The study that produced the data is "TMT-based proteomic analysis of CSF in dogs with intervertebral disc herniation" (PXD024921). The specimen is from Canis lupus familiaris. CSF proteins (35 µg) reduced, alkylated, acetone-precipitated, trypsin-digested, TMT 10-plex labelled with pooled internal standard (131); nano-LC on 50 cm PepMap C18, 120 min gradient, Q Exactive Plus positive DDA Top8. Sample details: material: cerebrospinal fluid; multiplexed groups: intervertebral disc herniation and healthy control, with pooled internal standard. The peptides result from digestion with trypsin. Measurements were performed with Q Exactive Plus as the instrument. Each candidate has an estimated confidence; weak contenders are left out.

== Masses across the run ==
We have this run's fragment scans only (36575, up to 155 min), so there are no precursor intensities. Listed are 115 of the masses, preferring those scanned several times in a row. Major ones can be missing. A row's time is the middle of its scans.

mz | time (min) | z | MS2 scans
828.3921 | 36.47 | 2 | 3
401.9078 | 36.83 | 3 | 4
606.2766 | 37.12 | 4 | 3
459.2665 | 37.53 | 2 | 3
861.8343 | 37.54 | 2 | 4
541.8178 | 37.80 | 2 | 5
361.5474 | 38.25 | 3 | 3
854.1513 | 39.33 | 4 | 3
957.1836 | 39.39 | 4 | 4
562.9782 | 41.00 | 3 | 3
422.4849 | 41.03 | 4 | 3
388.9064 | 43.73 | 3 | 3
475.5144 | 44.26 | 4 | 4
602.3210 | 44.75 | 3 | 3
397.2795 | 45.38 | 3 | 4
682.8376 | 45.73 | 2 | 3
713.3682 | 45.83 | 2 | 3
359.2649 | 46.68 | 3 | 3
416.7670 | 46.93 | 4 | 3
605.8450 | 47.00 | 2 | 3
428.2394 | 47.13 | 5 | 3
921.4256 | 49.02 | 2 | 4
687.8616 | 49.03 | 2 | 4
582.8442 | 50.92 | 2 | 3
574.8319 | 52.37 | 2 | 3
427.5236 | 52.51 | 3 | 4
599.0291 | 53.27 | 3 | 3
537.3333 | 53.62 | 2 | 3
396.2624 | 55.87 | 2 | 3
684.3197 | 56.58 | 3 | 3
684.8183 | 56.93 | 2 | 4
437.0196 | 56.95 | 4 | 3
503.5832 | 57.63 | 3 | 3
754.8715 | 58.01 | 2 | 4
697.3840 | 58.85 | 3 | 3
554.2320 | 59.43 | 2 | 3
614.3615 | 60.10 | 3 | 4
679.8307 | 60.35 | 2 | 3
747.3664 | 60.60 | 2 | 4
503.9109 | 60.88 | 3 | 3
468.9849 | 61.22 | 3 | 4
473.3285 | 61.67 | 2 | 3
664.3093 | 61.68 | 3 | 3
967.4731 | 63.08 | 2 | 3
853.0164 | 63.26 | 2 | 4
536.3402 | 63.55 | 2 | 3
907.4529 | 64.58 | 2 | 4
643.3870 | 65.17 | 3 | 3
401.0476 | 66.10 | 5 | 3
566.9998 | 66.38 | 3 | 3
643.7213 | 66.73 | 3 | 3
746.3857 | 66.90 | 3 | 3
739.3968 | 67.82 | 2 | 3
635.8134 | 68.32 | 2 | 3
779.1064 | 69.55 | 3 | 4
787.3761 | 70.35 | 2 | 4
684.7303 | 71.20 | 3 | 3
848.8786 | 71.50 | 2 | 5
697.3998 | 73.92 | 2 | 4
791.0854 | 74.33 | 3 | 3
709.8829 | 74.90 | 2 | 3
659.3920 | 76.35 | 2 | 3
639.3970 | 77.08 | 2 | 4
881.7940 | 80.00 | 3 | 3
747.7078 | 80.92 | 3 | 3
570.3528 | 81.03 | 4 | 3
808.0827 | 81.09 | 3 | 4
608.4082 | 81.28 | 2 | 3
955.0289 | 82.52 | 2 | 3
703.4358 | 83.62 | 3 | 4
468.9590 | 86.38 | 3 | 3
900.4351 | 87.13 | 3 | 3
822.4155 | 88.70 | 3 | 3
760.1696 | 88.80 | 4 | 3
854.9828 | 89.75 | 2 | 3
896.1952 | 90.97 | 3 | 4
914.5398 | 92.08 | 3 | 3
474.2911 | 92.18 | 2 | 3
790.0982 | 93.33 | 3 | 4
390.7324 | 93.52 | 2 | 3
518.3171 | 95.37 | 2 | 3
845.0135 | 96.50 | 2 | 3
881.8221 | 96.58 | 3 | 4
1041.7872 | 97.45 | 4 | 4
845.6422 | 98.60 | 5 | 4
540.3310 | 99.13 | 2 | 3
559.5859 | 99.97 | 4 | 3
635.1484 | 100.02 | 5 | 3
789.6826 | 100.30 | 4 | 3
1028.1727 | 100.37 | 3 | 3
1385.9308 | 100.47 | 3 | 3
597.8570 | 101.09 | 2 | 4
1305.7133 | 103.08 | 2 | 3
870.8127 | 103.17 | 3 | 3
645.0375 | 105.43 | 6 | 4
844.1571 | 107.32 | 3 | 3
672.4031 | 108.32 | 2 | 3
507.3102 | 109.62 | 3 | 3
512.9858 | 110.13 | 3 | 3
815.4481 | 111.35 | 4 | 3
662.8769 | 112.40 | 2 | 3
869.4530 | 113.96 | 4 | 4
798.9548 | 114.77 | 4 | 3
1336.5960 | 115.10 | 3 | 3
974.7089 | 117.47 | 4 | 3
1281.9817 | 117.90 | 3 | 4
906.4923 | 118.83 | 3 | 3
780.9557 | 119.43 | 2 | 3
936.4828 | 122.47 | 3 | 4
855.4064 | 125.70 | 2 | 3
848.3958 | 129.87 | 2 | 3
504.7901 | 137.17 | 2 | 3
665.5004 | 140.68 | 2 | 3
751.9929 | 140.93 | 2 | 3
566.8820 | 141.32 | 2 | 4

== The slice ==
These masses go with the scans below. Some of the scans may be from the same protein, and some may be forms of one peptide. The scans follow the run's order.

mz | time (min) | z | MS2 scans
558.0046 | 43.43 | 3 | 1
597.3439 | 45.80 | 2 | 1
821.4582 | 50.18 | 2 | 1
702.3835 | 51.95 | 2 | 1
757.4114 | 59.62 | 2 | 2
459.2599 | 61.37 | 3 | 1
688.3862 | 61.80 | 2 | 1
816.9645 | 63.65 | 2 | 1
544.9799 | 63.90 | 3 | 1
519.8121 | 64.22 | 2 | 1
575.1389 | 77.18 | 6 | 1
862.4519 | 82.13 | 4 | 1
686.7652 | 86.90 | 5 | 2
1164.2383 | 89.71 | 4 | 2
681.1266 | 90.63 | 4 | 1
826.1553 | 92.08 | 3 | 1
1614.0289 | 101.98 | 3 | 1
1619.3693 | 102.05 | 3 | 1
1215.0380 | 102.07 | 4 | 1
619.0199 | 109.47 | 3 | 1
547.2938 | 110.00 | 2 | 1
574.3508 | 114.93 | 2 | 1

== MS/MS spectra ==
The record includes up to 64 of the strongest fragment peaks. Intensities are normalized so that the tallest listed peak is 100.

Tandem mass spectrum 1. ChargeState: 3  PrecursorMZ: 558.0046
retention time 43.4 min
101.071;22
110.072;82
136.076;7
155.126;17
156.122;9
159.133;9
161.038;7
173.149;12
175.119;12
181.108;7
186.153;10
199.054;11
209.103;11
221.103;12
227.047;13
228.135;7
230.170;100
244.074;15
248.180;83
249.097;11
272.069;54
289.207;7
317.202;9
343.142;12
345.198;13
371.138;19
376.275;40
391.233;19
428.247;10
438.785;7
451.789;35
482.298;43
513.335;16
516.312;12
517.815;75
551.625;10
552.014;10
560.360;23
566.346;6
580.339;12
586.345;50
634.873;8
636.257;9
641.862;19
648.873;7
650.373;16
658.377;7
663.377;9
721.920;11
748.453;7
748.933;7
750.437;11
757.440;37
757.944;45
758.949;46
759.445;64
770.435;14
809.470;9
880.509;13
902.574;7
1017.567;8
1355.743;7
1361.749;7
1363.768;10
Marked peaks:
* 376.275 = y(1) +K(+229.16)
* 513.335 = y(2) +H
* 770.435 = y(4) +EQ
* 317.202 = b(1) +(+229.16)-S
* 902.574 = b(4) +LK(+229.16)D
* 451.789 = b(4)^2+
* 516.312 = b(5)^2+ +E
* 580.339 = b(6)^2+ +Q
* 648.873 = b(7)^2+ +H
* 289.207 = a(1)
* 101.071 = imm(Q)
* 110.072 = imm(H)
* 230.170 = tag ion
Candidate sequences: {"(+229.16)-SLK(+229.16)DEQHK(+229.16)": 0.65}
Protein: Lipocalin/cytosolic fatty-acid binding domain-containing protein (A0A8C0NNL4), if the peptide is right

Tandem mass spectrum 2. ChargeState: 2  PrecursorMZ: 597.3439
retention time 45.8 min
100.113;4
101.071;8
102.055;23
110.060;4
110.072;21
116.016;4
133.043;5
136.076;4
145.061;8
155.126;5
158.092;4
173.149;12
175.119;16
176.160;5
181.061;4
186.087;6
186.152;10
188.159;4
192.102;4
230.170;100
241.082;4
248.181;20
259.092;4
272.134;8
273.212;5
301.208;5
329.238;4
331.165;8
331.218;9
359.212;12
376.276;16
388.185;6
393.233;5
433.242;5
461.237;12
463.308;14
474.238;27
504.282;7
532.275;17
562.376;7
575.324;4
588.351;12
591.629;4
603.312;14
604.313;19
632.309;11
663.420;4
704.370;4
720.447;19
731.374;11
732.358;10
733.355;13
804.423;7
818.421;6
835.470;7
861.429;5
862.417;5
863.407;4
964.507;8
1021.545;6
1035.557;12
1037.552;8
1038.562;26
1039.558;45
Marked peaks:
* 376.276 = y(1) +K(+229.16)
* 463.308 = y(2) +S
* 562.376 = y(3) +V
* 663.420 = y(4) +T
* 720.447 = y(5) +G
* 835.470 = y(6) +N(+0.98)
* 359.212 = b(1) +(+229.16)-E
* 474.238 = b(2) +N(+0.98)
* 632.309 = b(4) +GT
* 731.374 = b(5) +V
* 331.218 = a(1)
* 604.313 = a(4)
* 102.055 = imm(E)
* 230.170 = tag ion
Candidate sequences: {"(+229.16)-EN(+0.98)GTVSK(+229.16)": 0.99}
Protein: Lipocalin/cytosolic fatty-acid binding domain-containing protein (A0A8C0NNL4)

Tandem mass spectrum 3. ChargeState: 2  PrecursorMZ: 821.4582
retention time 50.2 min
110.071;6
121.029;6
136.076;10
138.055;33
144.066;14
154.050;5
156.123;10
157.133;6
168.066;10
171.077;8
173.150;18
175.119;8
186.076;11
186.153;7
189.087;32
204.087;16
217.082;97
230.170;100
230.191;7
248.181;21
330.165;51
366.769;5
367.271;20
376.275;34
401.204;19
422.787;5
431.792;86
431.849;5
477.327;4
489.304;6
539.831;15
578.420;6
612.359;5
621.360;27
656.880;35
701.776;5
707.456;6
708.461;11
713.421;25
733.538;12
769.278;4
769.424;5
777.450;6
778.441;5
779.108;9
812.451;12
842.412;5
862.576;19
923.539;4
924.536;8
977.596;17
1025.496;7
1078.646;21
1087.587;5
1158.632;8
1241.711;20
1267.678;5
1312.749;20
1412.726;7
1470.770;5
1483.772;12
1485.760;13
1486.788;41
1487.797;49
Marked peaks:
* 376.275 = y(1) +K(+229.16)
* 733.538 = y(2) +K(+229.16)
* 862.576 = y(3) +E
* 977.596 = y(4) +D
* 1078.646 = y(5) +T
* 539.831 = y(5)^2+
* 1241.711 = y(6) +Y
* 621.360 = y(6)^2+
* 1312.749 = y(7) +A
* 656.880 = y(7)^2+
* 713.421 = y(8)^2+ +I
* 217.082 = b(2) +SE
* 330.165 = b(3) +I
* 401.204 = b(4) +A
* 612.359 = y(6)-H2O^2+
* 769.424 = y(9)-NH3^2+
* 189.087 = a(2)
* 812.451 = precursor-H2O^2+
* 136.076 = imm(Y)
* 230.170 = tag ion
Candidate sequences: {"SEIAYTDEK(+229.16)K(+229.16)": 0.99}
Protein: Lipocalin/cytosolic fatty-acid binding domain-containing protein (A0A8C0NNL4)

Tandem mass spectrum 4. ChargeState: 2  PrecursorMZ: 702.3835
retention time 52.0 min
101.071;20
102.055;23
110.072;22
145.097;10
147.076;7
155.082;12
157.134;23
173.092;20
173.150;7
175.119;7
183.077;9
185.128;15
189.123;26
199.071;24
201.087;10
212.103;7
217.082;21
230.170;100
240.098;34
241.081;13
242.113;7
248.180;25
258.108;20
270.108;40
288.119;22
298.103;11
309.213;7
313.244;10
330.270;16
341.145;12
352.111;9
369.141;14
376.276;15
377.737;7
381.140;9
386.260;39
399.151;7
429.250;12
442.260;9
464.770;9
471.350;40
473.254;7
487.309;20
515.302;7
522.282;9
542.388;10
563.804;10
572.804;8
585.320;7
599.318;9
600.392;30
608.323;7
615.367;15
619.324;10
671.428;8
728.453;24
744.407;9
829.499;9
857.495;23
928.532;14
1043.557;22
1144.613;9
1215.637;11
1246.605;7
Marked peaks:
* 189.123 = y(2) +LG
* 471.350 = b(2) +LK(+229.16)
* 600.392 = b(3) +E
* 728.453 = b(4) +Q
* 857.495 = b(5) +E
* 429.250 = b(5)^2+
* 928.532 = b(6) +A
* 464.770 = b(6)^2+
* 1043.557 = b(7) +D
* 522.282 = b(7)^2+
* 1144.613 = b(8) +T
* 572.804 = b(8)^2+
* 1215.637 = b(9) +A
* 608.323 = b(9)^2+
* 563.804 = b(8)-H2O^2+
* 599.318 = b(9)-H2O^2+
* 829.499 = a(5)
* 270.108 = int ADT-H2O
* 288.119 = int ADT
* 615.367 = int K(+229.16)EQ
* 744.407 = int K(+229.16)EQE
* 101.071 = imm(Q)
* 102.055 = imm(E)
* 230.170 = tag ion
Candidate sequences: {"LK(+229.16)EQEADTALG": 0.99}
Protein: Lipocalin/cytosolic fatty-acid binding domain-containing protein (A0A8C0NNL4)

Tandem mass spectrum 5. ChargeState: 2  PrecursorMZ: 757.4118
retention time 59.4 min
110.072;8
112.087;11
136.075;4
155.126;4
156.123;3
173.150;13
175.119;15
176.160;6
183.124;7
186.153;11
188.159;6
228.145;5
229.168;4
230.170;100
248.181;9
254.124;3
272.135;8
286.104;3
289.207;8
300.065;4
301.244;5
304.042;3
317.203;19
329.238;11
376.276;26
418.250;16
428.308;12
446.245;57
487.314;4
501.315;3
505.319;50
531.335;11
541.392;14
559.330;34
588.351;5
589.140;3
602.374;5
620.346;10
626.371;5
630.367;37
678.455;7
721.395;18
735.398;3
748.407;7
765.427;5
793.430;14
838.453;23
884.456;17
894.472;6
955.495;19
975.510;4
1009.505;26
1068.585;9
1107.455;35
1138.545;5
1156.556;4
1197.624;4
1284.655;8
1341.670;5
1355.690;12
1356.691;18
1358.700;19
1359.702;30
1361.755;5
Marked peaks:
* 376.276 = y(1) +K(+229.16)
* 505.319 = y(2) +E
* 620.346 = y(3) +D
* 721.395 = y(4) +T
* 884.456 = y(5) +Y
* 955.495 = y(6) +A
* 1068.585 = y(7) +I
* 1197.624 = y(8) +E
* 317.203 = b(1) +(+229.16)-S
* 446.245 = b(2) +E
* 559.330 = b(3) +I
* 630.367 = b(4) +A
* 793.430 = b(5) +Y
* 894.472 = b(6) +T
* 1009.505 = b(7) +D
* 1138.545 = b(8) +E
* 289.207 = a(1)
* 418.250 = a(2)
* 531.335 = a(3)
* 602.374 = a(4)
* 748.407 = precursor-H2O^2+
* 136.075 = imm(Y)
* 230.170 = tag ion
Candidate sequences: {"(+229.16)-SEIAYTDEK(+229.16)": 0.99}
Protein: Lipocalin/cytosolic fatty-acid binding domain-containing protein (A0A8C0NNL4)

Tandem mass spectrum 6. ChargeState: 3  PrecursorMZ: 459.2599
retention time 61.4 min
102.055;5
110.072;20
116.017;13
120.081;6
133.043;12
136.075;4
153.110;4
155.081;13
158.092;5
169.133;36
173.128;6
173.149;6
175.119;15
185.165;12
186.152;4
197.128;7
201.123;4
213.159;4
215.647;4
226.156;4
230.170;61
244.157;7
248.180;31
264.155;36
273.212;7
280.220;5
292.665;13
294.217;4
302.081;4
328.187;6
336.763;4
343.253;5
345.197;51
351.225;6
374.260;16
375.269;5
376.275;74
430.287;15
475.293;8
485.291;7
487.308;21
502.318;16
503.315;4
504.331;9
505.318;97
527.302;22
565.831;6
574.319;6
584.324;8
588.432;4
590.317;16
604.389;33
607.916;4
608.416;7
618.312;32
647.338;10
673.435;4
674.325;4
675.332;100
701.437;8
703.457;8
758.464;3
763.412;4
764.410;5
Marked peaks:
* 376.275 = y(1) +K(+229.16)
* 505.318 = y(2) +E
* 604.389 = y(3) +V
* 701.437 = y(4) +P
* 351.225 = y(4)^2+
* 758.464 = y(5) +G
* 345.197 = b(1) +(+229.16)-D
* 618.312 = b(3) +LC(+57.02)
* 675.332 = b(4) +G
* 487.308 = y(2)-H2O
* 244.157 = y(2)-H2O^2+
* 430.287 = a(2)
* 590.317 = a(3)
* 647.338 = a(4)
* 155.081 = int GP
* 169.133 = int PV-CO
* 197.128 = int PV
* 102.055 = imm(E)
* 133.043 = imm(C(cam))
* 230.170 = tag ion
Candidate sequences: {"(+229.16)-DLC(+57.02)GPVEK(+229.16)": 0.99}
Protein: Lipocalin/cytosolic fatty-acid binding domain-containing protein (A0A8C0NNL4)

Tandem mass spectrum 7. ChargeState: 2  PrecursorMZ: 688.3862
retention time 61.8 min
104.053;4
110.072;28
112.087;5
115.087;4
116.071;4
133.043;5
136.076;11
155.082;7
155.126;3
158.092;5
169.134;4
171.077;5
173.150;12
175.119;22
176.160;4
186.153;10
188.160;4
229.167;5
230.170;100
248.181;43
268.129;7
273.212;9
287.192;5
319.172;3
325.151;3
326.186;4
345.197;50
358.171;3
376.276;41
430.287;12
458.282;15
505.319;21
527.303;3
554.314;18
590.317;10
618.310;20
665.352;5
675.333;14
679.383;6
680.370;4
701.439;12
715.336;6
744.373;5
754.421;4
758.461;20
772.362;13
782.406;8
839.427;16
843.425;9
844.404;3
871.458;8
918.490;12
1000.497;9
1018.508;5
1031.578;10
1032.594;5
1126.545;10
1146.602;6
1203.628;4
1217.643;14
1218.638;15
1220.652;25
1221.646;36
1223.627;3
The same neutral mass as scan 6, at another charge and at about the same time. The peaks in common include scan 6's b(1), b(3), b(4), y(1), y(2), y(4) and y(5).
Marked peaks:
* 376.276 = y(1) +K(+229.16)
* 505.319 = y(2) +E
* 701.439 = y(4) +PV
* 758.461 = y(5) +G
* 918.490 = y(6) +C(+57.02)
* 1031.578 = y(7) +L
* 345.197 = b(1) +(+229.16)-D
* 458.282 = b(2) +L
* 618.310 = b(3) +C(+57.02)
* 675.333 = b(4) +G
* 871.458 = b(6) +PV
* 1000.497 = b(7) +E
* 430.287 = a(2)
* 590.317 = a(3)
* 679.383 = precursor-H2O^2+
* 133.043 = imm(C(cam))
* 230.170 = tag ion
Candidate sequences: {"(+229.16)-DLC(+57.02)GPVEK(+229.16)": 0.99}
Protein: Lipocalin/cytosolic fatty-acid binding domain-containing protein (A0A8C0NNL4)

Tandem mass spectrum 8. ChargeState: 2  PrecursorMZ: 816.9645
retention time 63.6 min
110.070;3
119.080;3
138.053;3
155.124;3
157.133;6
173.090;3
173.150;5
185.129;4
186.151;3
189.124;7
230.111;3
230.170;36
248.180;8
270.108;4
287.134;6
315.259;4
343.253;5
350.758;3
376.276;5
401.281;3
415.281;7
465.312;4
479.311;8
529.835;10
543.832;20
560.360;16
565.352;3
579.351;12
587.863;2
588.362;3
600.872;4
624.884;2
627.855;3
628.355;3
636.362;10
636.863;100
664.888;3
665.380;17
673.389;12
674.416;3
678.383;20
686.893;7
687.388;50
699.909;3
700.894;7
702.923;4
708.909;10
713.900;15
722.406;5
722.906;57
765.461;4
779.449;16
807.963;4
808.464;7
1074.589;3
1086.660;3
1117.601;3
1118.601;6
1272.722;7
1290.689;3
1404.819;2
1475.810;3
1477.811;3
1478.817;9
Relative to scan 4, the neutral mass is about 229.16 Da heavier. The peaks in common include that scan's y(2). Shifted by that mass, divided by the ion's charge: scan 4's b(5) to 1086.660, b(5)^2+ to 543.832, b(6)^2+ to 579.351, b(7) to 1272.722, b(7)^2+ to 636.863.
Marked peaks:
* 189.124 = y(2) +LG
* 343.253 = b(1) +(+229.16)-L
* 1086.660 = b(5)
* 543.832 = b(5)^2+
* 579.351 = b(6)^2+ +A
* 1272.722 = b(7) +D
* 636.863 = b(7)^2+
* 687.388 = b(8)^2+ +T
* 722.906 = b(9)^2+ +A
* 779.449 = b(10)^2+ +L
* 627.855 = b(7)-H2O^2+
* 628.355 = b(7)-NH3^2+
* 678.383 = b(8)-H2O^2+
* 713.900 = b(9)-H2O^2+
* 315.259 = a(1)
* 807.963 = precursor-H2O^2+
* 157.133 = int AL-CO
* 185.129 = int AL
* 230.170 = tag ion
* 808.464 = precursor-H2O^2+ isotope
Candidate sequences: {"(+229.16)-LK(+229.16)EQEADTALG": 0.99}
Protein: Lipocalin/cytosolic fatty-acid binding domain-containing protein (A0A8C0NNL4)

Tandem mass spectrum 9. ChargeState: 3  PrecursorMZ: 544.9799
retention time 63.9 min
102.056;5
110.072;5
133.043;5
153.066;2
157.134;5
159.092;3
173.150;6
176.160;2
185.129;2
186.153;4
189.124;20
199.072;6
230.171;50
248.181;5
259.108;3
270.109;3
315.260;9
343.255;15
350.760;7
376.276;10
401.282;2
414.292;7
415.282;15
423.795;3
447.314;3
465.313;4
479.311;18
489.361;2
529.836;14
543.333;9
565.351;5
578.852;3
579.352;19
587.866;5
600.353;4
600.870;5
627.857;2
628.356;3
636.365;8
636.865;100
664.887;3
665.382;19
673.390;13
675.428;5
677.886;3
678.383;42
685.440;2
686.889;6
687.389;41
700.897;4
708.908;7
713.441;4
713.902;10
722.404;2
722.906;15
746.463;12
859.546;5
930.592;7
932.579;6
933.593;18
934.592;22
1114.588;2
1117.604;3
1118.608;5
Same neutral mass as scan 8, in a different charge state and at about the same time. Recurring here: that scan's b(1), b(6)^2+, b(7)^2+, b(8)^2+, b(9)^2+ and y(2).
Marked peaks:
* 189.124 = y(2) +LG
* 343.255 = b(1) +(+229.16)-L
* 350.760 = b(2)^2+ +K(+229.16)
* 415.282 = b(3)^2+ +E
* 479.311 = b(4)^2+ +Q
* 579.352 = b(6)^2+ +EA
* 636.865 = b(7)^2+ +D
* 687.389 = b(8)^2+ +T
* 722.906 = b(9)^2+ +A
* 627.857 = b(7)-H2O^2+
* 628.356 = b(7)-NH3^2+
* 678.383 = b(8)-H2O^2+
* 713.902 = b(9)-H2O^2+
* 315.260 = a(1)
* 157.134 = int AL-CO
* 185.129 = int AL
* 102.056 = imm(E)
* 230.171 = tag ion
Candidate sequences: {"(+229.16)-LK(+229.16)EQEADTALG": 0.99}
Protein: Lipocalin/cytosolic fatty-acid binding domain-containing protein (A0A8C0NNL4)

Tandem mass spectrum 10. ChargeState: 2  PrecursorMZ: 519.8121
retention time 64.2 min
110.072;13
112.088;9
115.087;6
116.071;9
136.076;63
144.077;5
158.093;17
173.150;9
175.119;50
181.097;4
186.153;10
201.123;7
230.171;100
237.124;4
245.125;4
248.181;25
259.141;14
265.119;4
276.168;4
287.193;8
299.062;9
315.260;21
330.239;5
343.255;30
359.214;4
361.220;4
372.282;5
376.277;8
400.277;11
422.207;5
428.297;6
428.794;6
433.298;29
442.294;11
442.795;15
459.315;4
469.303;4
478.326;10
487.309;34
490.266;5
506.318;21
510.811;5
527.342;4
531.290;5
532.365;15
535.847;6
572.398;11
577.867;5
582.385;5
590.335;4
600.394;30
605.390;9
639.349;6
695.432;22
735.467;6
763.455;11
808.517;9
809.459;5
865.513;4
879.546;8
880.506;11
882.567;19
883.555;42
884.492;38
Marked peaks:
* 175.119 = y(1) +R
* 276.168 = y(2) +T
* 639.349 = y(5) +SLY
* 287.193 = b(1) +(+229.16)-G
* 400.277 = b(2) +L
* 487.309 = b(3) +S
* 600.394 = b(4) +L
* 763.455 = b(5) +Y
* 158.093 = y(1)-NH3
* 259.141 = y(2)-NH3
* 422.207 = y(3)-NH3
* 469.303 = b(3)-H2O
* 582.385 = b(4)-H2O
* 372.282 = a(2)
* 459.315 = a(3)
* 572.398 = a(4)
* 735.467 = a(5)
* 510.811 = precursor-H2O^2+
* 112.088 = imm(R-NH3)
* 136.076 = imm(Y)
* 230.171 = tag ion
Candidate sequences: {"(+229.16)-GLSLYTR": 0.99}
Protein: Lipocalin/cytosolic fatty-acid binding domain-containing protein (A0A8C0NNL4)

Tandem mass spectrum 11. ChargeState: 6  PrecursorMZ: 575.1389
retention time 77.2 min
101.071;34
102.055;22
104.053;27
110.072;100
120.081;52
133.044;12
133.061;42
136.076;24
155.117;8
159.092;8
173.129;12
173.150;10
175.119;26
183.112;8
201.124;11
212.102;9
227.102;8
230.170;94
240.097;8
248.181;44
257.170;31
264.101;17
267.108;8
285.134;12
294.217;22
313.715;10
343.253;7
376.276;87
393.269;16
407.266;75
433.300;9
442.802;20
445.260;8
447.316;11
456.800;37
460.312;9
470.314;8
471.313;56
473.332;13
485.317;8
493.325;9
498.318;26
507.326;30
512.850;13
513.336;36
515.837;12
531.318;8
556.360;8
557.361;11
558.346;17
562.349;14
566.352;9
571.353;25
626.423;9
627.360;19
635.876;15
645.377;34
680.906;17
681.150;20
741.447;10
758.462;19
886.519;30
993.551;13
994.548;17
Marked peaks:
* 376.276 = y(1) +K(+229.16)
* 513.336 = y(2) +H
* 257.170 = y(2)^2+
* 626.423 = y(3) +L
* 313.715 = y(3)^2+
* 741.447 = y(4) +D
* 294.217 = b(1)^2+ +(+229.16)-K(+229.16)
* 407.266 = b(3)^2+ +PE
* 456.800 = b(4)^2+ +V
* 507.326 = b(5)^2+ +T
* 571.353 = b(6)^2+ +Q
* 635.876 = b(7)^2+ +E
* 498.318 = b(5)-H2O^2+
* 562.349 = b(6)-H2O^2+
* 627.360 = b(7)-NH3^2+
* 173.129 = int VT-CO
* 183.112 = int VT-H2O
* 201.124 = int VT
* 227.102 = int PE
* 267.108 = int HE
* 285.134 = int FH
* 101.071 = imm(Q)
* 102.055 = imm(E)
* 104.053 = imm(M)
* 110.072 = imm(H)
* 120.081 = imm(F)
* 133.044 = imm(C(cam))
* 230.170 = tag ion
Candidate sequences: {"(+229.16)-K(+229.16)PEVTQEQMTVFHEALAC(+57.02)M(+15.99)DLHK(+229.16)": 0.45, "(+229.16)-K(+229.16)PEVTQEQM(+15.99)TVFHEALAC(+57.02)MDLHK(+229.16)": 0.45}
The site of the modification is ambiguous.
Protein: Lipocalin/cytosolic fatty-acid binding domain-containing protein (A0A8C0NNL4)

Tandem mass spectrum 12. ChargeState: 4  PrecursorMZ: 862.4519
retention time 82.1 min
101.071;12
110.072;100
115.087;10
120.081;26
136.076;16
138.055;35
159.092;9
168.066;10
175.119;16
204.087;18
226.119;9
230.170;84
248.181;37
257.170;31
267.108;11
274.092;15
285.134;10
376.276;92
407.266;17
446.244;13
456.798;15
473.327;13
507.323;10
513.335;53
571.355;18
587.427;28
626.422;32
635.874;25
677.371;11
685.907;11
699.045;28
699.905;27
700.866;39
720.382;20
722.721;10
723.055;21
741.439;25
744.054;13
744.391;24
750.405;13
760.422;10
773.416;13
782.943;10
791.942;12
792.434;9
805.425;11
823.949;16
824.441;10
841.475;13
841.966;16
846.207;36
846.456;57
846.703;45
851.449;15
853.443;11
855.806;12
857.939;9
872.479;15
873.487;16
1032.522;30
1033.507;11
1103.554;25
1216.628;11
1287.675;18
Marked peaks:
* 376.276 = y(1) +K(+229.16)
* 513.335 = y(2) +H
* 257.170 = y(2)^2+
* 626.422 = y(3) +L
* 741.439 = y(4) +D
* 872.479 = y(5) +M
* 1032.522 = y(6) +C(+57.02)
* 1103.554 = y(7) +A
* 1216.628 = y(8) +L
* 1287.675 = y(9) +A
* 587.427 = b(1) +(+229.16)-K(+229.16)
* 407.266 = b(3)^2+ +PE
* 456.798 = b(4)^2+ +V
* 507.323 = b(5)^2+ +T
* 571.355 = b(6)^2+ +Q
* 635.874 = b(7)^2+ +E
* 699.905 = b(8)^2+ +Q
* 773.416 = b(9)^2+ +M(+15.99)
* 823.949 = b(10)^2+ +T
* 873.487 = b(11)^2+ +V
* 677.371 = b(13)^3+ +FH
* 720.382 = b(14)^3+ +E
* 744.054 = b(15)^3+ +A
* 805.425 = b(17)^3+ +LA
* 846.207 = precursor-CH4SO^4+
* 857.939 = precursor-NH3^4+
* 267.108 = int HE
* 285.134 = int FH
* 101.071 = imm(Q)
* 110.072 = imm(H)
* 120.081 = imm(F)
* 230.170 = tag ion
* 744.391 = b(15)^3+ isotope
* 846.456 = precursor-CH4SO^4+ isotope
* 846.703 = precursor-CH4SO^4+ 2nd isotope
Candidate sequences: {"(+229.16)-K(+229.16)PEVTQEQM(+15.99)TVFHEALAC(+57.02)MDLHK(+229.16) at M+1": 0.99}
Protein: Lipocalin/cytosolic fatty-acid binding domain-containing protein (A0A8C0NNL4)

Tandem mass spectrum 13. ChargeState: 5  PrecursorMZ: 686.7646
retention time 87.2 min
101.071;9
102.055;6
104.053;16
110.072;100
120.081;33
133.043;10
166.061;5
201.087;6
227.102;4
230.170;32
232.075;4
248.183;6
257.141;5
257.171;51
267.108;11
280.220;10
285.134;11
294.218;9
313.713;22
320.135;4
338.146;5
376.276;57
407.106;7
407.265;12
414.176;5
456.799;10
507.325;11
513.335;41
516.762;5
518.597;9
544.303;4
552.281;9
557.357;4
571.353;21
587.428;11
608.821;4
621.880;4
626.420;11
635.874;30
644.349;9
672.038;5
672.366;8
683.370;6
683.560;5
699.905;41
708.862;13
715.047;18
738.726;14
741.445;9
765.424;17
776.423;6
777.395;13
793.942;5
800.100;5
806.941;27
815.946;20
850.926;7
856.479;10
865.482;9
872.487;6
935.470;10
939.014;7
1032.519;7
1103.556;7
Marked peaks:
* 376.276 = y(1) +K(+229.16)
* 513.335 = y(2) +H
* 257.171 = y(2)^2+
* 626.420 = y(3) +L
* 313.713 = y(3)^2+
* 741.445 = y(4) +D
* 872.487 = y(5) +M
* 1032.519 = y(6) +C(+57.02)
* 516.762 = y(6)^2+
* 1103.556 = y(7) +A
* 552.281 = y(7)^2+
* 608.821 = y(8)^2+ +L
* 708.862 = y(10)^2+ +EA
* 777.395 = y(11)^2+ +H
* 518.597 = y(11)^3+
* 850.926 = y(12)^2+ +F
* 587.428 = b(1) +(+229.16)-K(+229.16)
* 294.218 = b(1)^2+
* 407.265 = b(3)^2+ +PE
* 456.799 = b(4)^2+ +V
* 507.325 = b(5)^2+ +T
* 571.353 = b(6)^2+ +Q
* 635.874 = b(7)^2+ +E
* 699.905 = b(8)^2+ +Q
* 765.424 = b(9)^2+ +M
* 815.946 = b(10)^2+ +T
* 865.482 = b(11)^2+ +V
* 939.014 = b(12)^2+ +F
* 672.038 = b(13)^3+ +H
* 715.047 = b(14)^3+ +E
* 738.726 = b(15)^3+ +A
* 776.423 = b(16)^3+ +L
* 800.100 = b(17)^3+ +A
* 935.470 = b(20)^3+ +C(+57.02)MD
* 806.941 = b(10)-H2O^2+
* 856.479 = b(11)-H2O^2+
* 201.087 = int EA
* 227.102 = int PE
* 232.075 = int AC(+57.02)
* 257.141 = int FH-CO
* 267.108 = int HE
* 285.134 = int FH
* 320.135 = int HEA-H2O
* 338.146 = int HEA
* 407.106 = int C(+57.02)MD
* 414.176 = int FHE
* 101.071 = imm(Q)
* 102.055 = imm(E)
* 104.053 = imm(M)
* 110.072 = imm(H)
* 120.081 = imm(F)
* 133.043 = imm(C(cam))
* 230.170 = tag ion
* 672.366 = b(13)^3+ isotope
Candidate sequences: {"(+229.16)-K(+229.16)PEVTQEQMTVFHEALAC(+57.02)MDLHK(+229.16)": 0.99}
Protein: Lipocalin/cytosolic fatty-acid binding domain-containing protein (A0A8C0NNL4)

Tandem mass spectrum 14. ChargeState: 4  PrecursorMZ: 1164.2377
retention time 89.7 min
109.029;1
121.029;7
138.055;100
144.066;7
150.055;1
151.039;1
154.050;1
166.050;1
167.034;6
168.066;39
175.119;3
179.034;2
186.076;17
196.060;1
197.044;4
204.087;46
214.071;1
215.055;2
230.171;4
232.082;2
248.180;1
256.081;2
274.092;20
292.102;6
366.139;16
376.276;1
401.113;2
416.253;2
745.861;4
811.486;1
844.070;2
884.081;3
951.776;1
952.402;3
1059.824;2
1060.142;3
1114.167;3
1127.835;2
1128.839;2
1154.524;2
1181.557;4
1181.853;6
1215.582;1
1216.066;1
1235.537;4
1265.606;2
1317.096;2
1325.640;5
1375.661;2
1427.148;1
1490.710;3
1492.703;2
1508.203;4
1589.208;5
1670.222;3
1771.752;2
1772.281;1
Marked peaks:
* 175.119 = y(1) +R
* 416.253 = b(1) +(+229.16)-W
* 1375.661 = b(9)
* 1490.710 = b(10) +D
* 745.861 = b(10)^2+
* 138.055 = HexNAc fragment
* 144.066 = HexNAc fragment
* 168.066 = HexNAc-2H2O
* 186.076 = HexNAc-H2O
* 204.087 = HexNAc
* 274.092 = NeuAc-H2O
* 292.102 = NeuAc
* 366.139 = HexHexNAc
* 884.081 = Y1^3+
* 951.776 = Y2^3+
* 1059.824 = Y4^3+
* 1325.640 = Y1^2+
* 1427.148 = Y2^2+
* 1508.203 = Y3^2+
* 1589.208 = Y4^2+
* 1670.222 = Y5^2+
* 230.171 = tag ion
Candidate sequences: {"(+229.16)-WFYMGSAFRDPEFN(+2204.77)HSAR at M+2": 0.90}
Protein: Lipocalin/cytosolic fatty-acid binding domain-containing protein (A0A8C0NNL4)

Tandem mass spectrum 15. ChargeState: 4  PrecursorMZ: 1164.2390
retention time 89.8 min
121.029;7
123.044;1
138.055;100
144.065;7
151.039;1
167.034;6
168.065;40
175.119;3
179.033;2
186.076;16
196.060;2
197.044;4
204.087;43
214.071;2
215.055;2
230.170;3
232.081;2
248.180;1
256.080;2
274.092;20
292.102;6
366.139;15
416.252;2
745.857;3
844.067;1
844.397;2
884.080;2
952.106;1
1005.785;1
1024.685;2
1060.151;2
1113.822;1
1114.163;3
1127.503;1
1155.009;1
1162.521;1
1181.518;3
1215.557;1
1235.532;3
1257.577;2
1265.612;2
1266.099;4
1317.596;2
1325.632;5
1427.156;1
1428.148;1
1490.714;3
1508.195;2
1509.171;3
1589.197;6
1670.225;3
Marked peaks: no assignments
Candidate sequences: unidentified

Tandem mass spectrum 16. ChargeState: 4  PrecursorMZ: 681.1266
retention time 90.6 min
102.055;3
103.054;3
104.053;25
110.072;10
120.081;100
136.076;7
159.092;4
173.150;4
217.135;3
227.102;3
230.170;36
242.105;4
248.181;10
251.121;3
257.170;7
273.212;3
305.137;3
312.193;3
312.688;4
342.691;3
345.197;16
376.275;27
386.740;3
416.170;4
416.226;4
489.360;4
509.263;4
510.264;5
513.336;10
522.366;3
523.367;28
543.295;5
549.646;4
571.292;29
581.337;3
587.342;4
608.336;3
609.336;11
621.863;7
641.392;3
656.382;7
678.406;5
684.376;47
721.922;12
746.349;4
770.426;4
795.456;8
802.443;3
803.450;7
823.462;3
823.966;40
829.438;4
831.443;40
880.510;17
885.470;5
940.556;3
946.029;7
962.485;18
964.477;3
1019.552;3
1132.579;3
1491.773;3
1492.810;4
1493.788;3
Marked peaks:
* 376.275 = y(1) +K(+229.16)
* 513.336 = y(2) +H
* 257.170 = y(2)^2+
* 641.392 = y(3) +Q
* 885.470 = y(5) +DE
* 621.863 = y(6)^2+ +K(+229.16)
* 678.406 = y(7)^2+ +L
* 721.922 = y(8)^2+ +S
* 795.456 = y(9)^2+ +F
* 823.966 = y(10)^2+ +G
* 549.646 = y(10)^3+
* 880.510 = y(11)^2+ +L
* 587.342 = y(11)^3+
* 946.029 = y(12)^2+ +M
* 345.197 = b(1) +(+229.16)-D
* 571.292 = b(3) +PE
* 684.376 = b(4) +L
* 831.443 = b(5) +F
* 962.485 = b(6) +M
* 312.688 = y(3)-NH3^2+
* 543.295 = a(3)
* 656.382 = a(4)
* 803.450 = a(5)
* 227.102 = int PE
* 102.055 = imm(E)
* 104.053 = imm(M)
* 110.072 = imm(H)
* 120.081 = imm(F)
* 230.170 = tag ion
Candidate sequences: {"(+229.16)-DPELFMLGFSLK(+229.16)DEQHK(+229.16)": 0.99}
Protein: Lipocalin/cytosolic fatty-acid binding domain-containing protein (A0A8C0NNL4)

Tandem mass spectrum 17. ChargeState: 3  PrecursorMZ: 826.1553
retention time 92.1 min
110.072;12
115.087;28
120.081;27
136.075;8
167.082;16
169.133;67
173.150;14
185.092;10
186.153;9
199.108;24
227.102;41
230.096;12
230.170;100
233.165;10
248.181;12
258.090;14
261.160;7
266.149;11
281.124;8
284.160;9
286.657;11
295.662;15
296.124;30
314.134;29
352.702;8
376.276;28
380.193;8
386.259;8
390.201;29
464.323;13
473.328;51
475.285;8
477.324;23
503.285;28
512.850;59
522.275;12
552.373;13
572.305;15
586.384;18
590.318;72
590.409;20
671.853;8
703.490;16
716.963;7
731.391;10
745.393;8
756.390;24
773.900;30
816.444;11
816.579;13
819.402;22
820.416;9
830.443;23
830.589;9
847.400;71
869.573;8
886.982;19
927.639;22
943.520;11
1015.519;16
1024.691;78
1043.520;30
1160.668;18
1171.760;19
Marked peaks:
* 376.276 = y(1) +K(+229.16)
* 477.324 = y(2) +T
* 590.409 = y(3) +L
* 703.490 = y(4) +L
* 816.579 = y(5) +L
* 522.275 = b(2) +(+229.16)-YE
* 671.853 = b(7)^2+
* 745.393 = b(8)^2+ +F
* 773.900 = b(9)^2+ +G
* 830.443 = b(10)^2+ +I
* 886.982 = b(11)^2+ +L
* 943.520 = b(12)^2+ +L
* 120.081 = imm(F)
* 136.075 = imm(Y)
* 230.170 = tag ion
Candidate sequences: {"(+229.16)-YEYGK(+229.16)ENFGILLLTK(+229.16) at M+1": 0.99}
Protein: Lipocalin/cytosolic fatty-acid binding domain-containing protein (A0A8C0NNL4)

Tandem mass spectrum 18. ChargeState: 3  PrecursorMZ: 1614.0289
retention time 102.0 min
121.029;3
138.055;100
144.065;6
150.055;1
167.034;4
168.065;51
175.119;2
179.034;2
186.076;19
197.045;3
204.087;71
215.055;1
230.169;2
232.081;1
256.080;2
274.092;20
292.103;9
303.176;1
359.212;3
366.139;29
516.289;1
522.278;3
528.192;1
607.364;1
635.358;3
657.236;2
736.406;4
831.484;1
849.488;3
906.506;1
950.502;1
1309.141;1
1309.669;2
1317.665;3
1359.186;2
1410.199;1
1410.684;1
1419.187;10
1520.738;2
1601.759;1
Marked peaks: no assignments
Candidate sequences: no confident match

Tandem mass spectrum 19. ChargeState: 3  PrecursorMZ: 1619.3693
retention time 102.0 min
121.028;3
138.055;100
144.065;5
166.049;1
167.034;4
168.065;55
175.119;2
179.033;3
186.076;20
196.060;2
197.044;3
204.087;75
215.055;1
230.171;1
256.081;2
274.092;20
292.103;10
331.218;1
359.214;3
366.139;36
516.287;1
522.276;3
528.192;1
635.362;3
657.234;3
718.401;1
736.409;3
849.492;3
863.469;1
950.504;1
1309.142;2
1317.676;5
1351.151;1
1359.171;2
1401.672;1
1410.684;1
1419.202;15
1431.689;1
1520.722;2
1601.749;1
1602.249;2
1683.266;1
Marked peaks:
* 175.119 = y(1) +R
* 516.287 = y(4) +NVQ
* 863.469 = y(7) +SFL
* 950.504 = y(8) +S
* 359.214 = b(1) +(+229.16)-E
* 522.276 = b(2) +Y
* 635.362 = b(3) +L
* 736.409 = b(4) +T
* 849.492 = b(5) +I
* 718.401 = b(4)-H2O
* 331.218 = a(1)
* 138.055 = HexNAc fragment
* 144.065 = HexNAc fragment
* 168.065 = HexNAc-2H2O
* 186.076 = HexNAc-H2O
* 204.087 = HexNAc
* 274.092 = NeuAc-H2O
* 292.103 = NeuAc
* 366.139 = HexHexNAc
* 528.192 = Hex2HexNAc
* 657.234 = HexHexNAcNeuAc
* 1317.676 = Y0^2+
* 1419.202 = Y1^2+
* 1601.749 = Y3^2+
* 230.171 = tag ion
* 1602.249 = Y3^2+ isotope
Candidate sequences: {"(+229.16)-EYLTIGNQC(+57.02)VYNSSFLNVQR with an N-glycan of about 2222 Da, composition not settled": 0.90}
Protein: Lipocalin/cytosolic fatty-acid binding domain-containing protein (A0A8C0NNL4)

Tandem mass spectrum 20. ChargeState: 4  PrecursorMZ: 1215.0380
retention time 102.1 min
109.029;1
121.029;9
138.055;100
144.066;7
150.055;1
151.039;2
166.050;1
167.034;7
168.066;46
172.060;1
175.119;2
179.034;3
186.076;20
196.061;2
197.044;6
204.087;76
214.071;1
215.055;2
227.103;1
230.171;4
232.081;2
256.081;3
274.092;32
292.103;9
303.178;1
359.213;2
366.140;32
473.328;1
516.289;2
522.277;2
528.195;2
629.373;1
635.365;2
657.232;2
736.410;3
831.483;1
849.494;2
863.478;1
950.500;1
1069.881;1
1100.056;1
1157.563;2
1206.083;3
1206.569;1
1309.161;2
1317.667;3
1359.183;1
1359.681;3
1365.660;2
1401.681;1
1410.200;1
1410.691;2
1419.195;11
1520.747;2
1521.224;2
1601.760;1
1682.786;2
Marked peaks:
* 175.119 = y(1) +R
* 303.178 = y(2) +Q
* 516.289 = y(4) +NV
* 629.373 = y(5) +L
* 863.478 = y(7) +SF
* 950.500 = y(8) +S
* 359.213 = b(1) +(+229.16)-E
* 522.277 = b(2) +Y
* 635.365 = b(3) +L
* 736.410 = b(4) +T
* 849.494 = b(5) +I
* 831.483 = b(5)-H2O
* 138.055 = HexNAc fragment
* 144.066 = HexNAc fragment
* 168.066 = HexNAc-2H2O
* 186.076 = HexNAc-H2O
* 204.087 = HexNAc
* 366.140 = HexHexNAc
* 528.195 = Hex2HexNAc
* 1317.667 = Y0^2+
* 1419.195 = Y1^2+
* 1520.747 = Y2^2+
* 1601.760 = Y3^2+
* 1682.786 = Y4^2+
* 230.171 = tag ion
Candidate sequences: {"(+229.16)-EYLTIGNQC(+57.02)VYNSSFLNVQR, glycosylated (about 2223 Da of glycan, composition uncertain)": 0.90}
Protein: Lipocalin/cytosolic fatty-acid binding domain-containing protein (A0A8C0NNL4)

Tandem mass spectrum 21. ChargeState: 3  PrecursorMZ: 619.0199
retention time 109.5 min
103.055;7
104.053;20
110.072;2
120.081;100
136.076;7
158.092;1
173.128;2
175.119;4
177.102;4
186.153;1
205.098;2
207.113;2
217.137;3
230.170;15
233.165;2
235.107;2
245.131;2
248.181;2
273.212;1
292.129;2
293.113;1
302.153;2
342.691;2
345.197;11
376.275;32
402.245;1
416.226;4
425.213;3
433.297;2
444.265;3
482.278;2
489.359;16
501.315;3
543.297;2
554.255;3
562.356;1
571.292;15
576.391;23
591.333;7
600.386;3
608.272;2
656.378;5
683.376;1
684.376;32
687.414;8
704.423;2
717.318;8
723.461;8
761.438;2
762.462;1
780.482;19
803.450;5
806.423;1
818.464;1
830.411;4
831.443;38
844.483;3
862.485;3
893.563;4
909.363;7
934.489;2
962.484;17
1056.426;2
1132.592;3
Relative to scan 16, this peptide measures about 866.44 Da lighter. Shared peaks include scan 16's b(1), b(3), b(4), b(5), b(6) and y(1).
Marked peaks:
* 376.275 = y(1) +K(+229.16)
* 489.359 = y(2) +L
* 576.391 = y(3) +S
* 723.461 = y(4) +F
* 780.482 = y(5) +G
* 893.563 = y(6) +L
* 345.197 = b(1) +(+229.16)-D
* 571.292 = b(3) +PE
* 684.376 = b(4) +L
* 831.443 = b(5) +F
* 962.484 = b(6) +M
* 1132.592 = b(8) +LG
* 543.297 = a(3)
* 656.378 = a(4)
* 803.450 = a(5)
* 934.489 = a(6)
* 177.102 = int GF-CO
* 205.098 = int GF
* 207.113 = int FS-CO
* 217.137 = int ML-CO
* 235.107 = int FS
* 245.131 = int ML
* 292.129 = int GFS
* 302.153 = int MLG
* 104.053 = imm(M)
* 120.081 = imm(F)
* 230.170 = tag ion
Candidate sequences: {"(+229.16)-DPELFMLGFSLK(+229.16)": 0.99}
Protein: Lipocalin/cytosolic fatty-acid binding domain-containing protein (A0A8C0NNL4)

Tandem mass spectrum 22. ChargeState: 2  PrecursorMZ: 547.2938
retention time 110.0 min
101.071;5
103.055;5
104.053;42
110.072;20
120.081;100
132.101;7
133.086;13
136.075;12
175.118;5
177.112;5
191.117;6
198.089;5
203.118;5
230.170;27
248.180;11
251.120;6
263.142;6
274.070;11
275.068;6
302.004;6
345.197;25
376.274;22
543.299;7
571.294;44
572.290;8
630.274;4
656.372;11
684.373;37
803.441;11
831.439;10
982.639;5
Against scan 21, the neutral mass is about 761.46 Da lighter. The peaks in common include scan 21's b(1), b(3), b(4) and b(5). Moved by the same mass: that scan's y(6) to 132.101 (y(1) here).
Marked peaks:
* 132.101 = y(1) +L
* 263.142 = y(2) +M
* 345.197 = b(1) +(+229.16)-D
* 571.294 = b(3) +PE
* 684.373 = b(4) +L
* 831.439 = b(5) +F
* 543.299 = a(3)
* 104.053 = imm(M)
* 120.081 = imm(F)
* 230.170 = tag ion
Candidate sequences: {"(+229.16)-DPELFML": 0.95}
Protein: Lipocalin/cytosolic fatty-acid binding domain-containing protein (A0A8C0NNL4)

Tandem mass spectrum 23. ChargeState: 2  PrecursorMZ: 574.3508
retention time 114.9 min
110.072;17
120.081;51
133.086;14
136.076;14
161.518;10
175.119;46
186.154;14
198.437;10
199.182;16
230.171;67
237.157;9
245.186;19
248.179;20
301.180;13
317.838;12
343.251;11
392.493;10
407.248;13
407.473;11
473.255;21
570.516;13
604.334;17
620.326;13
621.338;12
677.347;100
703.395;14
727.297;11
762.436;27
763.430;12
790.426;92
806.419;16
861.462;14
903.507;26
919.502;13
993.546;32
Marked peaks:
* 245.186 = y(2) +LL
* 473.255 = b(2) +(+229.16)-EN
* 620.326 = b(3) +F
* 677.347 = b(4) +G
* 790.426 = b(5) +I
* 903.507 = b(6) +L
* 762.436 = a(5)
* 120.081 = imm(F)
* 230.171 = tag ion
Candidate sequences: {"(+229.16)-ENFGILLL": 0.95}
Protein: Lipocalin/cytosolic fatty-acid binding domain-containing protein (A0A8C0NNL4)

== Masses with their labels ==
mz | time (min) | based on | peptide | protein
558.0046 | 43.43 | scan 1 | (+229.16)-SLK(+229.16)DEQHK(+229.16) (uncertain) | Lipocalin/cytosolic fatty-acid binding domain-containing protein (A0A8C0NNL4), if the peptide is right
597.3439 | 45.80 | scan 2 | (+229.16)-EN(+0.98)GTVSK(+229.16) | Lipocalin/cytosolic fatty-acid binding domain-containing protein (A0A8C0NNL4)
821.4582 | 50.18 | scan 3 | SEIAYTDEK(+229.16)K(+229.16) | Lipocalin/cytosolic fatty-acid binding domain-containing protein (A0A8C0NNL4)
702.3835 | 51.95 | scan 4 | LK(+229.16)EQEADTALG | Lipocalin/cytosolic fatty-acid binding domain-containing protein (A0A8C0NNL4)
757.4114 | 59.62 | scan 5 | (+229.16)-SEIAYTDEK(+229.16) | Lipocalin/cytosolic fatty-acid binding domain-containing protein (A0A8C0NNL4)
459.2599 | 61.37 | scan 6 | (+229.16)-DLC(+57.02)GPVEK(+229.16) | Lipocalin/cytosolic fatty-acid binding domain-containing protein (A0A8C0NNL4)
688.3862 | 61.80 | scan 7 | (+229.16)-DLC(+57.02)GPVEK(+229.16) | Lipocalin/cytosolic fatty-acid binding domain-containing protein (A0A8C0NNL4)
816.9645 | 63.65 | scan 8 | (+229.16)-LK(+229.16)EQEADTALG | Lipocalin/cytosolic fatty-acid binding domain-containing protein (A0A8C0NNL4)
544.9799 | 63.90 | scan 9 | (+229.16)-LK(+229.16)EQEADTALG | Lipocalin/cytosolic fatty-acid binding domain-containing protein (A0A8C0NNL4)
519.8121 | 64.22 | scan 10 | (+229.16)-GLSLYTR | Lipocalin/cytosolic fatty-acid binding domain-containing protein (A0A8C0NNL4)
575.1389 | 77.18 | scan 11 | (+229.16)-K(+229.16)PEVTQEQMTVFHEALAC(+57.02)M(+15.99)DLHK(+229.16) (site uncertain) | Lipocalin/cytosolic fatty-acid binding domain-containing protein (A0A8C0NNL4)
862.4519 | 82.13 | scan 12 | (+229.16)-K(+229.16)PEVTQEQM(+15.99)TVFHEALAC(+57.02)MDLHK(+229.16) at M+1 | Lipocalin/cytosolic fatty-acid binding domain-containing protein (A0A8C0NNL4)
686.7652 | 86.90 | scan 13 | (+229.16)-K(+229.16)PEVTQEQMTVFHEALAC(+57.02)MDLHK(+229.16) | Lipocalin/cytosolic fatty-acid binding domain-containing protein (A0A8C0NNL4)
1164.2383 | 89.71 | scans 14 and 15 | (+229.16)-WFYMGSAFRDPEFN(+2204.77)HSAR at M+2 | Lipocalin/cytosolic fatty-acid binding domain-containing protein (A0A8C0NNL4)
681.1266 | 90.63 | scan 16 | (+229.16)-DPELFMLGFSLK(+229.16)DEQHK(+229.16) | Lipocalin/cytosolic fatty-acid binding domain-containing protein (A0A8C0NNL4)
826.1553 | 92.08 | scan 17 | (+229.16)-YEYGK(+229.16)ENFGILLLTK(+229.16) at M+1 | Lipocalin/cytosolic fatty-acid binding domain-containing protein (A0A8C0NNL4)
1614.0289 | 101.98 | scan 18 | unknown | -
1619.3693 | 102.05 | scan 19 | (+229.16)-EYLTIGNQC(+57.02)VYNSSFLNVQR, glycosylated (about 2222 Da of glycan, composition uncertain) | Lipocalin/cytosolic fatty-acid binding domain-containing protein (A0A8C0NNL4)
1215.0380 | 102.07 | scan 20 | (+229.16)-EYLTIGNQC(+57.02)VYNSSFLNVQR, glycosylated (about 2223 Da of glycan, composition uncertain) | Lipocalin/cytosolic fatty-acid binding domain-containing protein (A0A8C0NNL4)
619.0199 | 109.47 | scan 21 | (+229.16)-DPELFMLGFSLK(+229.16) | Lipocalin/cytosolic fatty-acid binding domain-containing protein (A0A8C0NNL4)
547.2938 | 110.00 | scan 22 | (+229.16)-DPELFML | Lipocalin/cytosolic fatty-acid binding domain-containing protein (A0A8C0NNL4)
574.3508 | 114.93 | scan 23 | (+229.16)-ENFGILLL | Lipocalin/cytosolic fatty-acid binding domain-containing protein (A0A8C0NNL4)

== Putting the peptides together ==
- Scans 2, 3, 4, 5, 6, 7, 8, 9, 10, 11, 12, 13, 14, 16, 17, 19, 20, 21, 22 and 23: 14 peptides of Lipocalin/cytosolic fatty-acid binding domain-containing protein (A0A8C0NNL4). These scans cover residues 157-174, 196-302 and 309-319 of its 319 residues. Scan 1 may belong here too.